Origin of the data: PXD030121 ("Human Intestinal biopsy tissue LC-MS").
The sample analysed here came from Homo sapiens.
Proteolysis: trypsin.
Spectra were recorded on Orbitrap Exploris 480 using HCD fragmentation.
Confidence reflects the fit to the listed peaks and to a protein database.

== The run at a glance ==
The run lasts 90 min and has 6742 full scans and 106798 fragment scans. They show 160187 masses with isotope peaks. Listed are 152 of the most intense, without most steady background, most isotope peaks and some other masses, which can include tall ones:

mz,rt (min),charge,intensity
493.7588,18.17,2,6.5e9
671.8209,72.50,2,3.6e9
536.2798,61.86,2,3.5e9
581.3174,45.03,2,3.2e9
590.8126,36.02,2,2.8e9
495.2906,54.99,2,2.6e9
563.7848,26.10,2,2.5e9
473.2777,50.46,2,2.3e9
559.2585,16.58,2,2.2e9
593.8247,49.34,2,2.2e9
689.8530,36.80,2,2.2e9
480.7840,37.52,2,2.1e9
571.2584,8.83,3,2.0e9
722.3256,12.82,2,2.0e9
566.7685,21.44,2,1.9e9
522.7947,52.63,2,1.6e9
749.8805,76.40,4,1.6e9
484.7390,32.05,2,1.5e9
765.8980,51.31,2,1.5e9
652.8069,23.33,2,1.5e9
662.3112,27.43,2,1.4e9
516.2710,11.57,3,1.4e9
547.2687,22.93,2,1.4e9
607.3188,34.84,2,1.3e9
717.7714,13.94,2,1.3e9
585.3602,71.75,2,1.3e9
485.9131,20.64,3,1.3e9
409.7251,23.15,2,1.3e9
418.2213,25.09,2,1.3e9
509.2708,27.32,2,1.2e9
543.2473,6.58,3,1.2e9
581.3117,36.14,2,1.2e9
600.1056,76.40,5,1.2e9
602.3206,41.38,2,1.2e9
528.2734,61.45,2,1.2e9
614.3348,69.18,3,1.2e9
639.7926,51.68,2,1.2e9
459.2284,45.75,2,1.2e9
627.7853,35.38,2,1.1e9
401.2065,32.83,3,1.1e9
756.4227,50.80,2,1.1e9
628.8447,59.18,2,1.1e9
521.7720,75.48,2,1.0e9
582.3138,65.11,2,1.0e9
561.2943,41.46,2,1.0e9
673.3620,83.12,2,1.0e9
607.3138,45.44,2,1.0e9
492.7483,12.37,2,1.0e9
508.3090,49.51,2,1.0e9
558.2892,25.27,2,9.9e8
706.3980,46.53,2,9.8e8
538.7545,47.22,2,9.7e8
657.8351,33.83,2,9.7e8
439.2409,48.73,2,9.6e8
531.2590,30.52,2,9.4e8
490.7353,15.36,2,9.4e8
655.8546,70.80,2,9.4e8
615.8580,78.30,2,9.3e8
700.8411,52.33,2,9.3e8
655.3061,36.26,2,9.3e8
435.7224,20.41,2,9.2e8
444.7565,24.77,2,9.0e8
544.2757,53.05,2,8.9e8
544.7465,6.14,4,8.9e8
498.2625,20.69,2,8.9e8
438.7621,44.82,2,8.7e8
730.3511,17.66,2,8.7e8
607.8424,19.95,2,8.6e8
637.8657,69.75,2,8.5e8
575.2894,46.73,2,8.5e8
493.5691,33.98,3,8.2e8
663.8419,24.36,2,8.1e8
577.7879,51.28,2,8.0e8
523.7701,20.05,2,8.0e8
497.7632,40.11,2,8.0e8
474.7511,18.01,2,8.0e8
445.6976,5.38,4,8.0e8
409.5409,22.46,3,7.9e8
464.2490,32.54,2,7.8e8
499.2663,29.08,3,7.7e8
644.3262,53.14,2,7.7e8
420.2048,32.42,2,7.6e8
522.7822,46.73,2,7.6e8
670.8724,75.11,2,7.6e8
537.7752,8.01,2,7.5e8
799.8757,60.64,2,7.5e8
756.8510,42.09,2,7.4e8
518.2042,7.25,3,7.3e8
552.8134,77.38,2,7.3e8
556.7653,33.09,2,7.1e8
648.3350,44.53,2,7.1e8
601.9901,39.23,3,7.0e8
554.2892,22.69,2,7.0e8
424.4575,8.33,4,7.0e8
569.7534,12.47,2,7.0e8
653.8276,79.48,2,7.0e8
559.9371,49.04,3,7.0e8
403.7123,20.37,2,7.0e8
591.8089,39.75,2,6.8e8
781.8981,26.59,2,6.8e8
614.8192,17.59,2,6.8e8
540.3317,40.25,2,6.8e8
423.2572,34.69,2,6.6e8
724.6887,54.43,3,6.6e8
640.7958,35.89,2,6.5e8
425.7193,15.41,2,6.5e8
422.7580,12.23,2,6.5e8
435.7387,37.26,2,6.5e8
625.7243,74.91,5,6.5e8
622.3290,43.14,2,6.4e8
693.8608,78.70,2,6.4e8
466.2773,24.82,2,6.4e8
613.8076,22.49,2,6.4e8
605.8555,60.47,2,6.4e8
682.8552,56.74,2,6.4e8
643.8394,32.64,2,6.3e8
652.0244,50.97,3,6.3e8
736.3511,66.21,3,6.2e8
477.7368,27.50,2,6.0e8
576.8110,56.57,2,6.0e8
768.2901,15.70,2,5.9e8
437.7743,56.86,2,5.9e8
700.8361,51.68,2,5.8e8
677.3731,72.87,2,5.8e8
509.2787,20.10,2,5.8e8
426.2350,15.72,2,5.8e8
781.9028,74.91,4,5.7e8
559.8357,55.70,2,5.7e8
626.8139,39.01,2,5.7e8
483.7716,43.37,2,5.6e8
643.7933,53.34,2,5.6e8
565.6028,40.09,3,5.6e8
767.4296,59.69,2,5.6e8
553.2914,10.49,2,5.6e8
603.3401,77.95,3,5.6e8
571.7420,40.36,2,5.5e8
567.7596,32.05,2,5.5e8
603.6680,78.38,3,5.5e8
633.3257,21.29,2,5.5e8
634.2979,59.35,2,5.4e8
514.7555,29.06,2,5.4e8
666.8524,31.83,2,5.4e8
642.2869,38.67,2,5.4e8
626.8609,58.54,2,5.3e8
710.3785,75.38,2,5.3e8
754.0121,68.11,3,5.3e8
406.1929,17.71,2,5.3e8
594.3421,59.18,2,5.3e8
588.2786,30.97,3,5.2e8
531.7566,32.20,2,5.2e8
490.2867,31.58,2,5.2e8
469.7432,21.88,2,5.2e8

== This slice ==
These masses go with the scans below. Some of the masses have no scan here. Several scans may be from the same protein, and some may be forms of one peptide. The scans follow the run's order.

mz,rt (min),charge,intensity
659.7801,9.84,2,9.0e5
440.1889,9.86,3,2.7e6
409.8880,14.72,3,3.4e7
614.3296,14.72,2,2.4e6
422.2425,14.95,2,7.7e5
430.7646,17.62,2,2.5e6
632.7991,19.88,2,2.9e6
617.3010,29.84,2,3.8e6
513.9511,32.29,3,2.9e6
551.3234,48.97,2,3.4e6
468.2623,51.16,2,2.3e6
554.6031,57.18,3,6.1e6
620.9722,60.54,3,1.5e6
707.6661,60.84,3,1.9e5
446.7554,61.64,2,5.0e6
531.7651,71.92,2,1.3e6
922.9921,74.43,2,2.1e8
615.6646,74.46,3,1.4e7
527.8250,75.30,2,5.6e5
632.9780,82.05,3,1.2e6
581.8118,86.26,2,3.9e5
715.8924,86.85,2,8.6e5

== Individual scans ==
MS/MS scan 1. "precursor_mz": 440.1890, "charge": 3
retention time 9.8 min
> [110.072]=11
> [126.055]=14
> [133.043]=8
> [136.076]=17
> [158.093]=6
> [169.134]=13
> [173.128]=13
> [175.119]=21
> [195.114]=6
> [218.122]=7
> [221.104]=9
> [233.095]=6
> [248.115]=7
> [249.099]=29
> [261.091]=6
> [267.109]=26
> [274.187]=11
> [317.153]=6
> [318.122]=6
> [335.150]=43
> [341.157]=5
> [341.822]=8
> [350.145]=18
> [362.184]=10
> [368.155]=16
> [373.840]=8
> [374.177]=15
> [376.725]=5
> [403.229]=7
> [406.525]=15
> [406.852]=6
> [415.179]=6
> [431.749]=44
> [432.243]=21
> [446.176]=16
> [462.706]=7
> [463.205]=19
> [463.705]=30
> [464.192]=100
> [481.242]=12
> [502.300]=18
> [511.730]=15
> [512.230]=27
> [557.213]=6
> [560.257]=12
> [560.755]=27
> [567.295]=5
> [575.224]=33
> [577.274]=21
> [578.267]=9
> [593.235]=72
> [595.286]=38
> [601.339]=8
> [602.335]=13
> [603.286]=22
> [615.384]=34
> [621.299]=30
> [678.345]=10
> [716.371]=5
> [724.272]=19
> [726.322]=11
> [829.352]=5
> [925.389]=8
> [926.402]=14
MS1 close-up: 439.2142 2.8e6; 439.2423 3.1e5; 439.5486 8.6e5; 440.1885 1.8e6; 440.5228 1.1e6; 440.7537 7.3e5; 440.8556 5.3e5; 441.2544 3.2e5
Top candidate: EHTINMEEC(+57.02)R
Confidence: firm, 99%
Other contenders: none found
Protein: Interferon-induced 35 kDa protein (IFI35, P80217)
Annotated peaks:
175.119  y1
335.150  y2
464.192  y3
593.235  y4
724.272  y5
267.109  b2
368.155  b3
481.242  b4
595.286  b5
726.322  b6
158.093  y1-NH3
318.122  y2-NH3
446.176  y3-H2O
575.224  y4-H2O
249.099  b2-H2O
350.145  b3-H2O
577.274  b5-H2O
233.095  internal ME-CO
261.091  internal ME
110.072  immonium H
133.043  immonium C(cam)

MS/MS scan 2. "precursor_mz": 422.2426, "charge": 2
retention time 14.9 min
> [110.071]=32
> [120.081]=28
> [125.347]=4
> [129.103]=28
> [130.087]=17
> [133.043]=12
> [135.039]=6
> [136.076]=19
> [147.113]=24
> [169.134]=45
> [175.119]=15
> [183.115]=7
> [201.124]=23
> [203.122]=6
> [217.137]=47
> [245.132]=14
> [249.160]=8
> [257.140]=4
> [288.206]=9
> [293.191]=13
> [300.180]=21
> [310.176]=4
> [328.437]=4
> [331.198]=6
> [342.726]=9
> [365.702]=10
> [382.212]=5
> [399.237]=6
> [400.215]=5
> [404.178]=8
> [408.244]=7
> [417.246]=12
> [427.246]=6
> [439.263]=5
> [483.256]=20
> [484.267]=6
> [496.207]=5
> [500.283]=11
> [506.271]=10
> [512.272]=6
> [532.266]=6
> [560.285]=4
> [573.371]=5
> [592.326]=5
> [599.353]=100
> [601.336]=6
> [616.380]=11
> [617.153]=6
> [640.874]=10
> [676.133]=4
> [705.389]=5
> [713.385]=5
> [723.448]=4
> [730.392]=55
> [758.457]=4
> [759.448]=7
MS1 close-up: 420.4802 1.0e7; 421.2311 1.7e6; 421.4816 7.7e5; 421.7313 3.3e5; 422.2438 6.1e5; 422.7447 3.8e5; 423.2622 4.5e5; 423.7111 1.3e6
Top candidate: LMVT(-18.01)EIR
Confidence: fair, 75%
Other contenders: LMVTE(-18.01)IR (speculative, 10%)
Protein: WD repeat and FYVE domain-containing protein 3 (WDFY3, Q8IZQ1)
Annotated peaks (first sequence):
175.119  y1
288.206  y2
417.246  y3
500.283  y4
599.353  y5
300.180  y5++
730.392  y6
365.702  y6++
245.132  b2
399.237  y3-H2O
400.215  y3-NH3
483.256  y4-NH3
217.137  a2
183.115  internal VT(-18.01)

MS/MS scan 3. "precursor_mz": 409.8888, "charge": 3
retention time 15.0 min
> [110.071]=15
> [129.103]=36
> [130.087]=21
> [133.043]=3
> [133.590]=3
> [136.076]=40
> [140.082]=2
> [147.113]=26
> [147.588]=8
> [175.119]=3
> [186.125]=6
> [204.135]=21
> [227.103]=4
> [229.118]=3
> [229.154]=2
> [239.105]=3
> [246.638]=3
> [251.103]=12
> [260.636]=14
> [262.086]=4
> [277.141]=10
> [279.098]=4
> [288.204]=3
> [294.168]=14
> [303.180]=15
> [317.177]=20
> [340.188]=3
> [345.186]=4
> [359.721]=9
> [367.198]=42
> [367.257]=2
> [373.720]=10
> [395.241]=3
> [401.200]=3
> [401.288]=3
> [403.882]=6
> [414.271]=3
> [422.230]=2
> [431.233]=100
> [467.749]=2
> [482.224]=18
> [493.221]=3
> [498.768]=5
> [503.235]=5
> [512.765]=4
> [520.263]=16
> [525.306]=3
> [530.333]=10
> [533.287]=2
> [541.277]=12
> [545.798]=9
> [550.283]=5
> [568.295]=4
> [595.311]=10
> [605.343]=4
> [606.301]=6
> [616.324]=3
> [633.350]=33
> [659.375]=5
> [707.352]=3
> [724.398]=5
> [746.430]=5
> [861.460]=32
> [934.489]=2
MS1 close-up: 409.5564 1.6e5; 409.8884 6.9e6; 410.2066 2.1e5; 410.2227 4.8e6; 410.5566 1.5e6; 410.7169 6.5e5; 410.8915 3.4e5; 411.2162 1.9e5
Top candidate: HRPELIDYGK
Confidence: firm, 99%
Other contenders: none found
Protein: Alpha-actinin-1 (ACTN1, P12814)
Annotated peaks:
147.113  y1
204.135  y2
367.198  y3
482.224  y4
595.311  y5
934.489  y8
467.749  y8++
545.798  y9++
294.168  b2
147.588  b2++
520.263  b4
260.636  b4++
633.350  b5
317.177  b5++
746.430  b6
373.720  b6++
861.460  b7
431.233  b7++
512.765  b8++
541.277  b9++
129.103  y1-H2O
130.087  y1-NH3
186.125  y2-H2O
277.141  b2-NH3
503.235  b4-NH3
616.324  b5-NH3
422.230  b7-H2O++
403.882  parent-H2O+++
227.103  internal PE
229.118  internal ID
251.103  internal DY-CO
279.098  internal DY
340.188  internal PEL
568.295  internal PELID
110.071  immonium H
136.076  immonium Y

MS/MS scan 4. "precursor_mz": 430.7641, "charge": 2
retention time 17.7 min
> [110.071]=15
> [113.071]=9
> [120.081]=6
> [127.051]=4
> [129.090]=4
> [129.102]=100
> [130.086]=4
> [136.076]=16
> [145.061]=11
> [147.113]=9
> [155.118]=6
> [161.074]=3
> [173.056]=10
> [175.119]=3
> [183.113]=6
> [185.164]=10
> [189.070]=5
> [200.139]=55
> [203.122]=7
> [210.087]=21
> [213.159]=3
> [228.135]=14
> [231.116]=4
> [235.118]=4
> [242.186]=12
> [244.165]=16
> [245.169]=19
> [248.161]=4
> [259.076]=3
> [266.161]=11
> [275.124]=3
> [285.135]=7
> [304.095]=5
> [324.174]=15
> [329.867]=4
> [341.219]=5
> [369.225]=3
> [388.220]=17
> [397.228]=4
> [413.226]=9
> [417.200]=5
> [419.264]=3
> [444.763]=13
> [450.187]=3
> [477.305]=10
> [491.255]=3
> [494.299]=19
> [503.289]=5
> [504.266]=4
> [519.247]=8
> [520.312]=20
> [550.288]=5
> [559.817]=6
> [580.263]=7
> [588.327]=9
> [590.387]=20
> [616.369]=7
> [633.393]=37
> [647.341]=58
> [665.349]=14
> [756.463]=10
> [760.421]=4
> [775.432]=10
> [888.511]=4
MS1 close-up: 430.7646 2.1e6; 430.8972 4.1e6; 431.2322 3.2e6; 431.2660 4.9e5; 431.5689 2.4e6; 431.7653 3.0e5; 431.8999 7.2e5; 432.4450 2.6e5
Top candidate: NLLTK(+43.01)TK
Confidence: good, 90%
Other contenders: none found
Protein: Acid ceramidase (ASAH1, Q13510)
Annotated peaks:
147.113  y1
248.161  y2
419.264  y3
520.312  y4
633.393  y5
228.135  b2
341.219  b3
129.102  y1-H2O
130.086  y1-NH3
503.289  y4-NH3
616.369  y5-NH3
200.139  a2

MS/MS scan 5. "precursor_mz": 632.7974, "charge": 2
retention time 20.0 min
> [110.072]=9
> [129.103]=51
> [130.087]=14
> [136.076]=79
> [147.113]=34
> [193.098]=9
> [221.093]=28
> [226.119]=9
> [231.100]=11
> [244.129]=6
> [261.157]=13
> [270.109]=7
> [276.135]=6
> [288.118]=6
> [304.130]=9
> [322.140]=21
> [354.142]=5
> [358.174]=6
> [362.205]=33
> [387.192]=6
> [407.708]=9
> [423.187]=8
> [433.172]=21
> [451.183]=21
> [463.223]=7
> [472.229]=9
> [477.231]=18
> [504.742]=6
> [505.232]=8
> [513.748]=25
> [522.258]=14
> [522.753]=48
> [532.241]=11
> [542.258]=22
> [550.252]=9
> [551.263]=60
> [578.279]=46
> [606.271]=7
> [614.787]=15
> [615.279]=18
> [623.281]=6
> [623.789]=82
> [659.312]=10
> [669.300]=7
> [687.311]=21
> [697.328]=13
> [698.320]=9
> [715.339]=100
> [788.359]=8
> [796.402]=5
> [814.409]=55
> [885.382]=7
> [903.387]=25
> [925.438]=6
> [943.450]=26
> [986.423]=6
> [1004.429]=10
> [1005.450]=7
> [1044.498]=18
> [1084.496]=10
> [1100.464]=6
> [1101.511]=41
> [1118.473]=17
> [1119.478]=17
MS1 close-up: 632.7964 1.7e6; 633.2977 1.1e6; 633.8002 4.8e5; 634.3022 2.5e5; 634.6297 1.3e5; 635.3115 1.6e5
Top candidate: YGTEVHTDTNK
Confidence: firm, 99%
Other contenders: none found
Protein: Chloride intracellular channel protein 1 (CLIC1, O00299)
Annotated peaks:
147.113  y1
261.157  y2
362.205  y3
477.231  y4
578.279  y5
715.339  y6
358.174  y6++
814.409  y7
407.708  y7++
943.450  y8
472.229  y8++
1044.498  y9
522.753  y9++
1101.511  y10
551.263  y10++
221.093  b2
322.140  b3
451.183  b4
550.252  b5
687.311  b6
788.359  b7
903.387  b8
1004.429  b9
1118.473  b10
129.103  y1-H2O
130.087  y1-NH3
244.129  y2-NH3
697.328  y6-H2O
796.402  y7-H2O
925.438  y8-H2O
463.223  y8-H2O++
513.748  y9-H2O++
1084.496  y10-NH3
542.258  y10-H2O++
304.130  b3-H2O
433.172  b4-H2O
532.241  b5-H2O
669.300  b6-H2O
885.382  b8-H2O
986.423  b9-H2O
1100.464  b10-H2O
193.098  a2
423.187  a4
522.258  a5
659.312  a6
623.789  parent-H2O++
231.100  internal TE
270.109  internal GTE-H2O
288.118  internal GTE
354.142  internal HTD
110.072  immonium H
136.076  immonium Y
1119.478  b10 13C

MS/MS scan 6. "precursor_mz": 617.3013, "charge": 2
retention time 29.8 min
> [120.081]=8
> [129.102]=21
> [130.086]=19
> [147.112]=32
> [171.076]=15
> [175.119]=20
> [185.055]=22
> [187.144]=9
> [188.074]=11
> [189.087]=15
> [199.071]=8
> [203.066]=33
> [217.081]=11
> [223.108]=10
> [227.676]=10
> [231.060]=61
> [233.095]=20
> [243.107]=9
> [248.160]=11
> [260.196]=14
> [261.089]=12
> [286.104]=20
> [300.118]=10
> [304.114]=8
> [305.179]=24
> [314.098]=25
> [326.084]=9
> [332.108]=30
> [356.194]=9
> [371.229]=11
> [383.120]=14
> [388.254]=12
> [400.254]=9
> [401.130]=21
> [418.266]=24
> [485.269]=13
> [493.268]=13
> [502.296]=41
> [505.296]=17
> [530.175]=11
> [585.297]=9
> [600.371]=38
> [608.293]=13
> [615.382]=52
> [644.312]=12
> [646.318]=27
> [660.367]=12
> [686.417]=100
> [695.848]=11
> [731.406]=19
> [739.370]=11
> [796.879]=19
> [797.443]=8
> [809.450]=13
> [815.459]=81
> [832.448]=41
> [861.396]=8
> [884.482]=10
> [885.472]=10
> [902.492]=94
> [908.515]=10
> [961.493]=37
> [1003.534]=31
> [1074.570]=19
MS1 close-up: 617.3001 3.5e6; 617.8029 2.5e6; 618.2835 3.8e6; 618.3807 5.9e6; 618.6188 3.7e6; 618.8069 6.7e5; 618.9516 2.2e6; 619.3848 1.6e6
Top candidate: DDTSEALNQLK
Confidence: firm, 99%
Other contenders: none found
Protein: Rho GTPase-activating protein 1 (ARHGAP1, Q07960)
Annotated peaks:
147.112  y1
260.196  y2
388.254  y3
502.296  y4
615.382  y5
686.417  y6
815.459  y7
902.492  y8
1003.534  y9
231.060  b2
332.108  b3
129.102  y1-H2O
130.086  y1-NH3
371.229  y3-NH3
485.269  y4-NH3
797.443  y7-H2O
884.482  y8-H2O
885.472  y8-NH3
493.268  y9-H2O++
314.098  b3-H2O
401.130  b4-H2O
530.175  b5-H2O
203.066  a2
304.114  a3
608.293  parent-H2O++
171.076  internal TS-H2O
189.087  internal TS
199.071  internal DT-H2O
217.081  internal DT
243.107  internal NQ
356.194  internal LNQ

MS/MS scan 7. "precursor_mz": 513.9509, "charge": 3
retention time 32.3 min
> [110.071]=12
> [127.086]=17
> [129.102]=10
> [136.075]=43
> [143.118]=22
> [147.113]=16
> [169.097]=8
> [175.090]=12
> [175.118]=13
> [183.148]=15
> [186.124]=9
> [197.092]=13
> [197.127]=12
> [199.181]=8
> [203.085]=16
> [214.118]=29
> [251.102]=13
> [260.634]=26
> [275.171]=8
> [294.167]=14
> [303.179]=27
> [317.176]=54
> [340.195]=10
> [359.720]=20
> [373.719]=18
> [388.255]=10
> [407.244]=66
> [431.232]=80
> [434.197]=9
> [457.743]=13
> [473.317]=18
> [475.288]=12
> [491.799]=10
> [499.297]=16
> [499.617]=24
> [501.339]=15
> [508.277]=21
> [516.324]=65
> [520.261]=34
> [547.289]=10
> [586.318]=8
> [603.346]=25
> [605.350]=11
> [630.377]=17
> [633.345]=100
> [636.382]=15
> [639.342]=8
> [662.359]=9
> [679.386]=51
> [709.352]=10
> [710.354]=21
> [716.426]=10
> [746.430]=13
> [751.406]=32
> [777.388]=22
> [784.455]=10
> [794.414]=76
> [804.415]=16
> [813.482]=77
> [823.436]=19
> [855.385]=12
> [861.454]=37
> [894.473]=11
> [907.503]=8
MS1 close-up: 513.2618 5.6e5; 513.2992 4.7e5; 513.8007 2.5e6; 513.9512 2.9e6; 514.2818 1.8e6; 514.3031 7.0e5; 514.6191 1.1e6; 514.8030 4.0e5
Against scan 3, the neutral mass is about 312.19 Da heavier. Shared peaks include that scan's b4, b4++, b5, b5++, b6, b6++, b7 and b7++. Moved by the same mass: that scan's y2 to 516.324 (y4 here), y3 to 679.386 (y5 here), y4 to 794.414 (y6 here), y5 to 907.503 (y7 here).
Top candidate: HRPELIDYGK(+43.01)LR
Confidence: good, 85%
Other contenders: none found
Protein: Alpha-actinin-1 (ACTN1, P12814)
Annotated peaks:
175.118  y1
516.324  y4
679.386  y5
340.195  y5++
794.414  y6
907.503  y7
294.167  b2
520.261  b4
260.634  b4++
633.345  b5
317.176  b5++
746.430  b6
373.719  b6++
861.454  b7
431.232  b7++
499.297  y4-NH3
662.359  y5-NH3
777.388  y6-NH3
605.350  a5
508.277  parent-NH3+++
110.071  immonium H
136.075  immonium Y

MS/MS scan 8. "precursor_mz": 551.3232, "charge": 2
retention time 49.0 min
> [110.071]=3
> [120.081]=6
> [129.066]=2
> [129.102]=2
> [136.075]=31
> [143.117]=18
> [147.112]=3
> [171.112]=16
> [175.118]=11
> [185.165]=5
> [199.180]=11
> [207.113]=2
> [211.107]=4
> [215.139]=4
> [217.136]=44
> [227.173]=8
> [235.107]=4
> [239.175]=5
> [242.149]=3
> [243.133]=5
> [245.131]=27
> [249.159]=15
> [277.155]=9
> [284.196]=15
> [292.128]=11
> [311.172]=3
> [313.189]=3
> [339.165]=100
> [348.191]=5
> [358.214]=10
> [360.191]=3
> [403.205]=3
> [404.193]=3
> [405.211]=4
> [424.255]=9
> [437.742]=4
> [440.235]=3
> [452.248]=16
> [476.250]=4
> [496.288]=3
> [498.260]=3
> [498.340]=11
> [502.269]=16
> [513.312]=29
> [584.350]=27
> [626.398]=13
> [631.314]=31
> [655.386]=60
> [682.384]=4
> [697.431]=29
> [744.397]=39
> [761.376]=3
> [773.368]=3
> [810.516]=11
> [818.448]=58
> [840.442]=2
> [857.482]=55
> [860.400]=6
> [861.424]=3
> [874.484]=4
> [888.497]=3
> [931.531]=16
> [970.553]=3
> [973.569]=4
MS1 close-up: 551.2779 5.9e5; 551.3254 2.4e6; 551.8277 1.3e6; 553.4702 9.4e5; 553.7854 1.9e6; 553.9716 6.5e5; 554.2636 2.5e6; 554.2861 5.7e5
Top candidate: GILYAAPQLR
Confidence: firm, 99%
Other contenders: none found
Protein: B-lymphocyte antigen CD19 (CD19, P15391)
Annotated peaks:
175.118  y1
513.312  y4
584.350  y5
655.386  y6
818.448  y7
931.531  y8
171.112  b2
284.196  b3
496.288  y4-NH3
143.117  a2
348.191  internal LYA
136.075  immonium Y
Probable co-eluting peptide: MILLEVNNR/2 at m/z 551.31, with b2 245.131, b3 358.214, y3 403.205, y4 502.269, y5 631.314, y6 744.397, y7 857.482

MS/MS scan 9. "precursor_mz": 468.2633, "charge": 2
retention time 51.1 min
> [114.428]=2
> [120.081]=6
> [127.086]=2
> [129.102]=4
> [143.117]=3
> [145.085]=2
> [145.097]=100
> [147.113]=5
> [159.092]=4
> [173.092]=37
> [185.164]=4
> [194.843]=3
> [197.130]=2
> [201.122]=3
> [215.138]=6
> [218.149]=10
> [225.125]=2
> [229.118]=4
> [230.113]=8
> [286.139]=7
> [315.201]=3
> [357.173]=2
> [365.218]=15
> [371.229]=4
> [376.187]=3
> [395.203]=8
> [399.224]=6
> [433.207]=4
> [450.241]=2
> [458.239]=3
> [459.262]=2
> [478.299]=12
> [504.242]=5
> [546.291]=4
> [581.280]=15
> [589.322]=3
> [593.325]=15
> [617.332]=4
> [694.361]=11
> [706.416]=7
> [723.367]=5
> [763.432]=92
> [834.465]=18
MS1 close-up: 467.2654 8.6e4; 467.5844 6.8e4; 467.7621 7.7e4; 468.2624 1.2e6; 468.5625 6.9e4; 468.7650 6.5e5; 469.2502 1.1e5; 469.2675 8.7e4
Top candidate: TAGLDIFAK
Confidence: firm, 99%
Other contenders: none found
Protein: Chloride intracellular channel protein 1 (CLIC1, O00299)
Annotated peaks:
147.113  y1
218.149  y2
365.218  y3
478.299  y4
593.325  y5
706.416  y6
763.432  y7
834.465  y8
173.092  b2
230.113  b3
129.102  y1-H2O
201.122  y2-NH3
145.097  a2
459.262  parent-H2O++
229.118  internal LD
286.139  internal GLD
357.173  internal AGLD
376.187  internal DIF
399.224  internal GLDI
120.081  immonium F

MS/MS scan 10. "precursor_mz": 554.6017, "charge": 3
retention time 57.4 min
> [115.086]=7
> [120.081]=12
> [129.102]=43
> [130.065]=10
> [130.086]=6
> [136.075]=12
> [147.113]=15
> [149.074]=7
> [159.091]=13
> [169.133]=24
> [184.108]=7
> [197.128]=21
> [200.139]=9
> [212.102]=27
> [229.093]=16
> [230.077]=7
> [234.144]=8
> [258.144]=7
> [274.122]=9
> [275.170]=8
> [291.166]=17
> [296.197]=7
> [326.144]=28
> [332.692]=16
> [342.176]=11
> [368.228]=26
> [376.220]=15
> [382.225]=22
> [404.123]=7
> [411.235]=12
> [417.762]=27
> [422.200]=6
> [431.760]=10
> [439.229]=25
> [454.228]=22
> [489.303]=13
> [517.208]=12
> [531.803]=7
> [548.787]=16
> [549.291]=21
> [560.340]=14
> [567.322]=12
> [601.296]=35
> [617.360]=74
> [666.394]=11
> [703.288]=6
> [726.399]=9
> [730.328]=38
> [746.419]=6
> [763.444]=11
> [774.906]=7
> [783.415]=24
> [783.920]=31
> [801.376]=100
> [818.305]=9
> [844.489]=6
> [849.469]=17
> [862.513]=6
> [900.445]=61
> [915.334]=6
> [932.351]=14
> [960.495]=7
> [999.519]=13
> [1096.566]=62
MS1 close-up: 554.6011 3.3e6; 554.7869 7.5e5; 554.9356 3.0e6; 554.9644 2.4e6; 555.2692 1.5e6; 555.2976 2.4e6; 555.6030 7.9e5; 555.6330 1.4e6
Top candidate: IC(+57.02)DQWDNLGALTQK
Confidence: firm, 99%
Other contenders: none found
Protein: Alpha-actinin-1 (ACTN1, P12814)
Annotated peaks:
147.113  y1
275.170  y2
376.220  y3
489.303  y4
560.340  y5
617.360  y6
844.489  y8
274.122  b2
517.208  b4
703.288  b5
818.305  b6
932.351  b7
129.102  y1-H2O
130.086  y1-NH3
258.144  y2-NH3
915.334  b7-NH3
159.091  immonium W

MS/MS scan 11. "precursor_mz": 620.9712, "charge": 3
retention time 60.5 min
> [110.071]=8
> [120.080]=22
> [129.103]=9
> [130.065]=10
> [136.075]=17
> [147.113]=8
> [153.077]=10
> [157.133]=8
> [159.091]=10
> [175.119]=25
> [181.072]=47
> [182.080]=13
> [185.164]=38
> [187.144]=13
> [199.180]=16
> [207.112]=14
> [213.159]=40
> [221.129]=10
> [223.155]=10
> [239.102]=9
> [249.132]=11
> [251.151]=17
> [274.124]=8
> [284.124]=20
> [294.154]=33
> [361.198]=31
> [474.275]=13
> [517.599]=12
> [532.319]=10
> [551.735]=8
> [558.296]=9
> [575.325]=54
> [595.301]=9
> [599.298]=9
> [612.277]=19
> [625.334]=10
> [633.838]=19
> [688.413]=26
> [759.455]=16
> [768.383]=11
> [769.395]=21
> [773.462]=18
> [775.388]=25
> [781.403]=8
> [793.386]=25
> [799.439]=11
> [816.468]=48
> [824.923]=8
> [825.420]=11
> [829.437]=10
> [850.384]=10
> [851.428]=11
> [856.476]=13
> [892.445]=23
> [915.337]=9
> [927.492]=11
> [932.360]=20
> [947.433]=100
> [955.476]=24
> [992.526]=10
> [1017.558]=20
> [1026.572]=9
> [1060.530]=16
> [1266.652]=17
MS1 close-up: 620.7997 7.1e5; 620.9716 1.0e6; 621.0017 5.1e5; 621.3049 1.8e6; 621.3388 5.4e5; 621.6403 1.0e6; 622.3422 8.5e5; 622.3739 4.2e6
Relative to scan 10, the neutral mass is about 199.11 Da heavier. Shared peaks include that scan's b2 and b7. Shifted by that mass: scan 10's y2 to 474.275 (y3 here), y3 to 575.325 (y4 here), y4 to 688.413 (y5 here), y5 to 759.455 (y6 here), y6 to 816.468 (y7 here).
Top candidate: IC(+57.02)DQWDNLGALTQK(+43.01)R
Confidence: good, 90%
Other contenders: none found
Protein: Alpha-actinin-1 (ACTN1, P12814)
Annotated peaks:
175.119  y1
474.275  y3
575.325  y4
688.413  y5
759.455  y6
816.468  y7
274.124  b2
932.360  b7
558.296  y4-NH3
799.439  y7-NH3
1026.572  y9-NH3
915.337  b7-NH3
159.091  immonium W

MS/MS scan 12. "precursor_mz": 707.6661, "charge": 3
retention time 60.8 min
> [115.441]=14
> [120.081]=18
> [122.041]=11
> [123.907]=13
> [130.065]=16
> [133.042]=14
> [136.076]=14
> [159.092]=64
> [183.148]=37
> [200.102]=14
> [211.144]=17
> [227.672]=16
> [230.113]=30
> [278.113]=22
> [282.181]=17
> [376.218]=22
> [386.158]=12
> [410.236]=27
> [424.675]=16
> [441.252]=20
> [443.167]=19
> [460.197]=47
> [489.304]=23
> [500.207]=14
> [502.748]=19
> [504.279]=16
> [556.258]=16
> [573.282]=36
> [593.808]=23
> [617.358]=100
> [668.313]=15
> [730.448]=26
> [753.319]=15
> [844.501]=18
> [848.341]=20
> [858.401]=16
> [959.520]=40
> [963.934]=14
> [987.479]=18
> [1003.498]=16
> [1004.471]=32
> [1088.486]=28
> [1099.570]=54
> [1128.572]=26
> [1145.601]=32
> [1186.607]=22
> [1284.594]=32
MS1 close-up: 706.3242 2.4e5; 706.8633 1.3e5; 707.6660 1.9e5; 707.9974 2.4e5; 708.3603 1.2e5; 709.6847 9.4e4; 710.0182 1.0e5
Relative to scan 10, the neutral mass is about 459.19 Da heavier. Shared peaks include that scan's y3, y4, y6 and y8.
Top candidate: C(+57.02)QK(+43.01)IC(+57.02)DQWDNLGALTQK
Confidence: tentative, 55%
Other contenders: (+43.01)-C(+57.02)QKIC(+57.02)DQWDNLGALTQK (speculative, 35%)
Protein: Alpha-actinin-1 (ACTN1, P12814)
Annotated peaks (first sequence):
376.218  y3
489.304  y4
617.358  y6
730.448  y7
844.501  y8
959.520  y9
1145.601  y10
460.197  b3
573.282  b4
848.341  b6
424.675  b6++
1128.572  y10-NH3
443.167  b3-NH3
556.258  b4-NH3
133.042  a1
230.113  internal TQ
159.092  immonium W

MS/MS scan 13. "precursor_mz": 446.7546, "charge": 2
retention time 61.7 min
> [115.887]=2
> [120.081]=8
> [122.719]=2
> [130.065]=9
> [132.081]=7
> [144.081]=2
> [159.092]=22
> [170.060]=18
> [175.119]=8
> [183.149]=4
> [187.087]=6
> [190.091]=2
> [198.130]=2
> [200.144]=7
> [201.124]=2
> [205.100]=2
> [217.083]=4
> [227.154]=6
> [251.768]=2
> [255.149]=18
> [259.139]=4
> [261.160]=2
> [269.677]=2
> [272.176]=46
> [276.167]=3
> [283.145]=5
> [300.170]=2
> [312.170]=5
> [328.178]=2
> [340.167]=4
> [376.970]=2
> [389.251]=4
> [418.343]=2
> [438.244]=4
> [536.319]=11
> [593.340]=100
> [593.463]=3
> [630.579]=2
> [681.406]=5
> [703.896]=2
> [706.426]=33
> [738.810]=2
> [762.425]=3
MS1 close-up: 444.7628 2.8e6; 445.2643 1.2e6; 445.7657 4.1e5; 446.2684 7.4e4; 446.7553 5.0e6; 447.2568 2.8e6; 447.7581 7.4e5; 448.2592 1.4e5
Top candidate: WIGFLTR
Confidence: firm, 99%
Other contenders: none found
Protein: Acid ceramidase (ASAH1, Q13510)
Annotated peaks:
175.119  y1
276.167  y2
389.251  y3
536.319  y4
593.340  y5
706.426  y6
300.170  b2
259.139  y2-NH3
272.176  a2
438.244  parent-NH3++
261.160  internal FL
120.081  immonium F
159.092  immonium W

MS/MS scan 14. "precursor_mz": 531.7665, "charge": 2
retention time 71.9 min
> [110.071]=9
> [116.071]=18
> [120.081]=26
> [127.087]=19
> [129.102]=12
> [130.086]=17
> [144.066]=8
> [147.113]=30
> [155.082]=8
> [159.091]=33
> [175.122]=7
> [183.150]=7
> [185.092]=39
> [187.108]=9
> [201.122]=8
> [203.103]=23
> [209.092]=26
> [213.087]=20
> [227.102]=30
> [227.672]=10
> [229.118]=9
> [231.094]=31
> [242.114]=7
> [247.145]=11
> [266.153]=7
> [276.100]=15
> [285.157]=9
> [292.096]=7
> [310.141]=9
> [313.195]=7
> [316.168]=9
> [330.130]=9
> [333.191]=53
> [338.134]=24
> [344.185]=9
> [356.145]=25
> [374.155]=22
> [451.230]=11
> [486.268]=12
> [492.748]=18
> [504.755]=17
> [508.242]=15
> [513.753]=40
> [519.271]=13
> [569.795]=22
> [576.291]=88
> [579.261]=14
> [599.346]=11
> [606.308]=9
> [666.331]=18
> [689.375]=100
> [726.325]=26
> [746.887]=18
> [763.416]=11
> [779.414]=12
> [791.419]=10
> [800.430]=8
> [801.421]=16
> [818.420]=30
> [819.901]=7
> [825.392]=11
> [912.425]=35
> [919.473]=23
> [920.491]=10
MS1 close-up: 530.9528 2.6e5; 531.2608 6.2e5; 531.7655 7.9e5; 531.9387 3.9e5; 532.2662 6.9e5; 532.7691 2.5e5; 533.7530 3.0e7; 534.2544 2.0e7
Top candidate: (+42.01)-TTEIGWWK
Confidence: firm, 99%
Other contenders: none found
Protein: Proline-rich protein 15-like protein (PRR15L, Q9BU68)
Annotated peaks:
147.113  y1
333.191  y2
519.271  y3
576.291  y4
689.375  y5
818.420  y6
919.473  y7
144.066  b1
374.155  b3
129.102  y1-H2O
130.086  y1-NH3
316.168  y2-NH3
451.230  y7-H2O++
227.102  b2-H2O
356.145  b3-H2O
116.071  a1
159.091  immonium W

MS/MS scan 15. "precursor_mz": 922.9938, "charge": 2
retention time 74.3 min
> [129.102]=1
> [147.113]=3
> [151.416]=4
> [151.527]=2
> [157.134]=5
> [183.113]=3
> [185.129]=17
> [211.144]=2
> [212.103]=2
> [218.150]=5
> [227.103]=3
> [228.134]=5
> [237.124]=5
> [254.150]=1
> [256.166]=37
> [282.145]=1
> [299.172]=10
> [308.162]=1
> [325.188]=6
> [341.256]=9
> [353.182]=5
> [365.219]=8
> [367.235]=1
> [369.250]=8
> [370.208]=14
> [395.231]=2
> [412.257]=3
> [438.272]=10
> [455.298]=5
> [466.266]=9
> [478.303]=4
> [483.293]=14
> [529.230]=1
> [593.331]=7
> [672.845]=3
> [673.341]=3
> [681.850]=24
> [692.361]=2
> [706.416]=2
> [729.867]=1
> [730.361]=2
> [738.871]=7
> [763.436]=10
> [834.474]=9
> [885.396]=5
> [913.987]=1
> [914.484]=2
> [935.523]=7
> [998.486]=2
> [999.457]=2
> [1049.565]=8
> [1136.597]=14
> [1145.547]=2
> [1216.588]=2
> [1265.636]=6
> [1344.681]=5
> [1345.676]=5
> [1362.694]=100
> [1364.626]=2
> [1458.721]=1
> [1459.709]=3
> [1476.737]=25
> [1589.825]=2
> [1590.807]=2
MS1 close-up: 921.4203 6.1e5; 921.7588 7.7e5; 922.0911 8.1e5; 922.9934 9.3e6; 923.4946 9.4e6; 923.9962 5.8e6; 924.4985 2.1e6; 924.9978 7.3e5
Relative to scan 9, this peptide measures about 909.46 Da heavier. Shared peaks include scan 9's y1, y2, y3, y4, y5, y6, y7 and y8.
Top candidate: LAALNPESNTAGLDIFAK
Confidence: firm, 99%
Other contenders: none found
Protein: Chloride intracellular channel protein 1 (CLIC1, O00299)
Annotated peaks:
147.113  y1
218.150  y2
365.219  y3
478.303  y4
593.331  y5
706.416  y6
763.436  y7
834.474  y8
935.523  y9
1049.565  y10
1136.597  y11
1265.636  y12
1362.694  y13
681.850  y13++
1476.737  y14
738.871  y14++
1589.825  y15
185.129  b2
256.166  b3
369.250  b4
483.293  b5
129.102  y1-H2O
1344.681  y13-H2O
1345.676  y13-NH3
672.845  y13-H2O++
673.341  y13-NH3++
1458.721  y14-H2O
1459.709  y14-NH3
729.867  y14-H2O++
730.361  y14-NH3++
466.266  b5-NH3
692.361  b7-NH3
157.134  a2
341.256  a4
455.298  a5
913.987  parent-H2O++
914.484  parent-NH3++
212.103  internal NP
227.103  internal PE
228.134  internal LN
299.172  internal ALN
325.188  internal LNP
370.208  internal AALN
529.230  internal PESNT

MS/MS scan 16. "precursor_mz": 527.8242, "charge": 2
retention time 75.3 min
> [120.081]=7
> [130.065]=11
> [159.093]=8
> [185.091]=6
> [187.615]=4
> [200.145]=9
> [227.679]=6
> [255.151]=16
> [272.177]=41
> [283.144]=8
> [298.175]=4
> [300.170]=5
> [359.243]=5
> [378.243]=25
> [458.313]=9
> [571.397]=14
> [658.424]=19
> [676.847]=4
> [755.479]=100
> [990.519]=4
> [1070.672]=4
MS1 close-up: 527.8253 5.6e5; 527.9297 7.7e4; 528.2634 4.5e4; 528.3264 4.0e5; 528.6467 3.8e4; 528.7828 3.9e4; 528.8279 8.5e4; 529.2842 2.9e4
Top candidate: WLPSLVLAR
Confidence: firm, 99%
Other contenders: none found
Protein: Equilibrative nucleoside transporter 1 (SLC29A1, Q99808)
Annotated peaks:
359.243  y3
458.313  y4
571.397  y5
658.424  y6
755.479  y7
378.243  y7++
300.170  b2
272.177  a2
185.091  internal PS
298.175  internal LPS
159.093  immonium W

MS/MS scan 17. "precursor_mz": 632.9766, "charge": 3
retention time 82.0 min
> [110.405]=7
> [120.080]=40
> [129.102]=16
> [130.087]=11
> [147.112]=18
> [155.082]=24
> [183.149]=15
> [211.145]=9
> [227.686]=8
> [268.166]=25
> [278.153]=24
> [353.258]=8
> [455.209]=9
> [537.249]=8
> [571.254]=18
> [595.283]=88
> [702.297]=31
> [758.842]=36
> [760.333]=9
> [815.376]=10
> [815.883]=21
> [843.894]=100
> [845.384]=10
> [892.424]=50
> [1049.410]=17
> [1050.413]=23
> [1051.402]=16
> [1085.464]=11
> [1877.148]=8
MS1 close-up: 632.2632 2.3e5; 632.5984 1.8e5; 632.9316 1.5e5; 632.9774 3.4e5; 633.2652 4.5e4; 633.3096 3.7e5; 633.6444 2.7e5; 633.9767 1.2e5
Top candidate: LPGLLGNFPGPFEEEMK + a sodium ion in place of a proton (+21.982 Da) (site open)
Confidence: good, 90%
Other contenders: none found
Protein: Acid ceramidase (ASAH1, Q13510)
Annotated peaks:
147.112  y1
278.153  y2
1085.464  y9
702.297  y12++
758.842  y13++
815.376  y14++
843.894  y15++
892.424  y16++
595.283  y16+++
211.145  b2
268.166  b3
129.102  y1-H2O
130.087  y1-NH3
183.149  a2
155.082  internal PG
120.080  immonium F

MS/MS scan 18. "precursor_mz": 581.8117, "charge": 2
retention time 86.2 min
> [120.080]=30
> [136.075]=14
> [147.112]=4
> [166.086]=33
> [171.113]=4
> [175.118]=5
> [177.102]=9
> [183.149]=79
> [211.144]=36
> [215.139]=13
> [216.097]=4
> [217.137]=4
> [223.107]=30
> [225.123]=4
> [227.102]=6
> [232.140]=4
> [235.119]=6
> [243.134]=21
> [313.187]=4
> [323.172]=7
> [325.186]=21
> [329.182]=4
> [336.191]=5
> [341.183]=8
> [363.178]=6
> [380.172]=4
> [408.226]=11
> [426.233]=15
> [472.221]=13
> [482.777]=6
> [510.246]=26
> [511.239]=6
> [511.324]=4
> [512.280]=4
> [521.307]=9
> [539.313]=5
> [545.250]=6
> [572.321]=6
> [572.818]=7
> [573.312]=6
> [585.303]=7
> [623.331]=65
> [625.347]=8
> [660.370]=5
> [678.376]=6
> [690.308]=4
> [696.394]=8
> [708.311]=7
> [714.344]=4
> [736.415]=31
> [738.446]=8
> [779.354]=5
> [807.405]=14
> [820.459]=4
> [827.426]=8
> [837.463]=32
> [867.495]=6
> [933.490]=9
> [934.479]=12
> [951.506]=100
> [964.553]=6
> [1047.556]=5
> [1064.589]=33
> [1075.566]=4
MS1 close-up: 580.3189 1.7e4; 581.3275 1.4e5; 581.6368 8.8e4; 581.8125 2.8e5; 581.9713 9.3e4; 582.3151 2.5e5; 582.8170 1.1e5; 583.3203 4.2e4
Top candidate: ELLPGSVMLGF
Confidence: firm, 99%
Other contenders: none found
Protein: Interferon-induced 35 kDa protein (IFI35, P80217)
Annotated peaks:
166.086  y1
223.107  y2
336.191  y3
807.405  y8
243.134  b2
696.394  b7
827.426  b8
225.123  b2-H2O
678.376  b7-H2O
215.139  a2
341.183  internal PGSV
472.221  internal PGSVM
585.303  internal PGSVML
120.080  immonium F

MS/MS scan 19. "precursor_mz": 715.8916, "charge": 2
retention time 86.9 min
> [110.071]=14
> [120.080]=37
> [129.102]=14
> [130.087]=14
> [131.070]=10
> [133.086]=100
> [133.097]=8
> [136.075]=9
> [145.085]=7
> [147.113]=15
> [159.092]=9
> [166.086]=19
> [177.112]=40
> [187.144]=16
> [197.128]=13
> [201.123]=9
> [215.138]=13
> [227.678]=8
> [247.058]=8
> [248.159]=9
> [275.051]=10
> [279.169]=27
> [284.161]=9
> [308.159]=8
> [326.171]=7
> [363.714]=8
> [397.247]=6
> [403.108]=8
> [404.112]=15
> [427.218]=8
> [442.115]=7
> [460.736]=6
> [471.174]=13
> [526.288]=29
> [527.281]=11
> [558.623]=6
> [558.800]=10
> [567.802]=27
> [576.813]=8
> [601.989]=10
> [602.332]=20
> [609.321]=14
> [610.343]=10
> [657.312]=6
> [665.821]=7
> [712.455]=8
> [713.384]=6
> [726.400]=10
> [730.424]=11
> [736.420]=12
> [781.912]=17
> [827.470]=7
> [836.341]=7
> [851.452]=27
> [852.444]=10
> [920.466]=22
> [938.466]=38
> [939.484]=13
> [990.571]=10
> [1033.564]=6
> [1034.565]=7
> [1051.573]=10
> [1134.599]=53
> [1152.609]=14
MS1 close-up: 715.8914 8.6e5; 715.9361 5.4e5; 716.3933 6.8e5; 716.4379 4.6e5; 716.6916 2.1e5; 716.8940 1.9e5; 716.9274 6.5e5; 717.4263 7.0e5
Top candidate: VPTVEPLDSLTLF
Confidence: firm, 99%
Other contenders: none found
Protein: Intercellular adhesion molecule 2 (ICAM2, P13598)
Annotated peaks:
166.086  y1
279.169  y2
197.128  b2
397.247  b4
526.288  b5
736.420  b7
851.452  b8
938.466  b9
1051.573  b10
1152.609  b11
920.466  b9-H2O
1033.564  b10-H2O
1134.599  b11-H2O
308.159  internal VEP-H2O
326.171  internal VEP
427.218  internal PTVE
120.080  immonium F
1034.565  b10-H2O 13C

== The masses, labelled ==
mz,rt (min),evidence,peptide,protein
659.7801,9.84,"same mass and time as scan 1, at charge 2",EHTINMEEC(+57.02)R,IFI35
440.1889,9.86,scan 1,EHTINMEEC(+57.02)R,IFI35
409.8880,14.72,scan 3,HRPELIDYGK,ACTN1
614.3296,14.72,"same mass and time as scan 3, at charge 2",HRPELIDYGK,ACTN1
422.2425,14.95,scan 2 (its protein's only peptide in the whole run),LMVT(-18.01)EIR (site uncertain),WDFY3 (rests on one peptide)
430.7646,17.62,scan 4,NLLTK(+43.01)TK,ASAH1
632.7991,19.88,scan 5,YGTEVHTDTNK,CLIC1
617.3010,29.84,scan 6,DDTSEALNQLK,ARHGAP1
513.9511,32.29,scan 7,HRPELIDYGK(+43.01)LR,ACTN1
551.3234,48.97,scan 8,GILYAAPQLR,CD19
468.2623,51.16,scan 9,TAGLDIFAK,CLIC1
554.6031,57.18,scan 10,IC(+57.02)DQWDNLGALTQK,ACTN1
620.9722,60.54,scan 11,IC(+57.02)DQWDNLGALTQK(+43.01)R,ACTN1
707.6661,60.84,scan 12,C(+57.02)QK(+43.01)IC(+57.02)DQWDNLGALTQK (site uncertain),ACTN1
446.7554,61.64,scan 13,WIGFLTR,ASAH1
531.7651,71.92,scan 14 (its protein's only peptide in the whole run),(+42.01)-TTEIGWWK,PRR15L (rests on one peptide)
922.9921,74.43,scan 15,LAALNPESNTAGLDIFAK,CLIC1
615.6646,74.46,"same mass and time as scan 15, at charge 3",LAALNPESNTAGLDIFAK,CLIC1
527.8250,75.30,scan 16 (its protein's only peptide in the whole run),WLPSLVLAR,SLC29A1 (rests on one peptide)
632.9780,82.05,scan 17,"LPGLLGNFPGPFEEEMK plus a sodium ion in place of a proton (+21.982 Da), site not determined",ASAH1
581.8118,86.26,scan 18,ELLPGSVMLGF,IFI35
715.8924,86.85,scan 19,VPTVEPLDSLTLF,ICAM2

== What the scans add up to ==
- Scans 1 and 18: 2 peptides of Interferon-induced 35 kDa protein (IFI35, P80217). These scans cover residues 99-108 and 173-183 of its 286 residues.
- Scans 3, 7, 10, 11 and 12: 5 peptides of Alpha-actinin-1 (ACTN1, P12814). These scans cover residues 186-197 and 476-493 of its 892 residues.
- Scans 4, 13 and 17: 3 peptides of Acid ceramidase (ASAH1, Q13510). These scans cover residues 101-117, 248-254 and 268-274 of its 395 residues.
- Scans 5, 9 and 15: 3 peptides of Chloride intracellular channel protein 1 (CLIC1, O00299). These scans cover residues 69-79 and 96-113 of its 241 residues.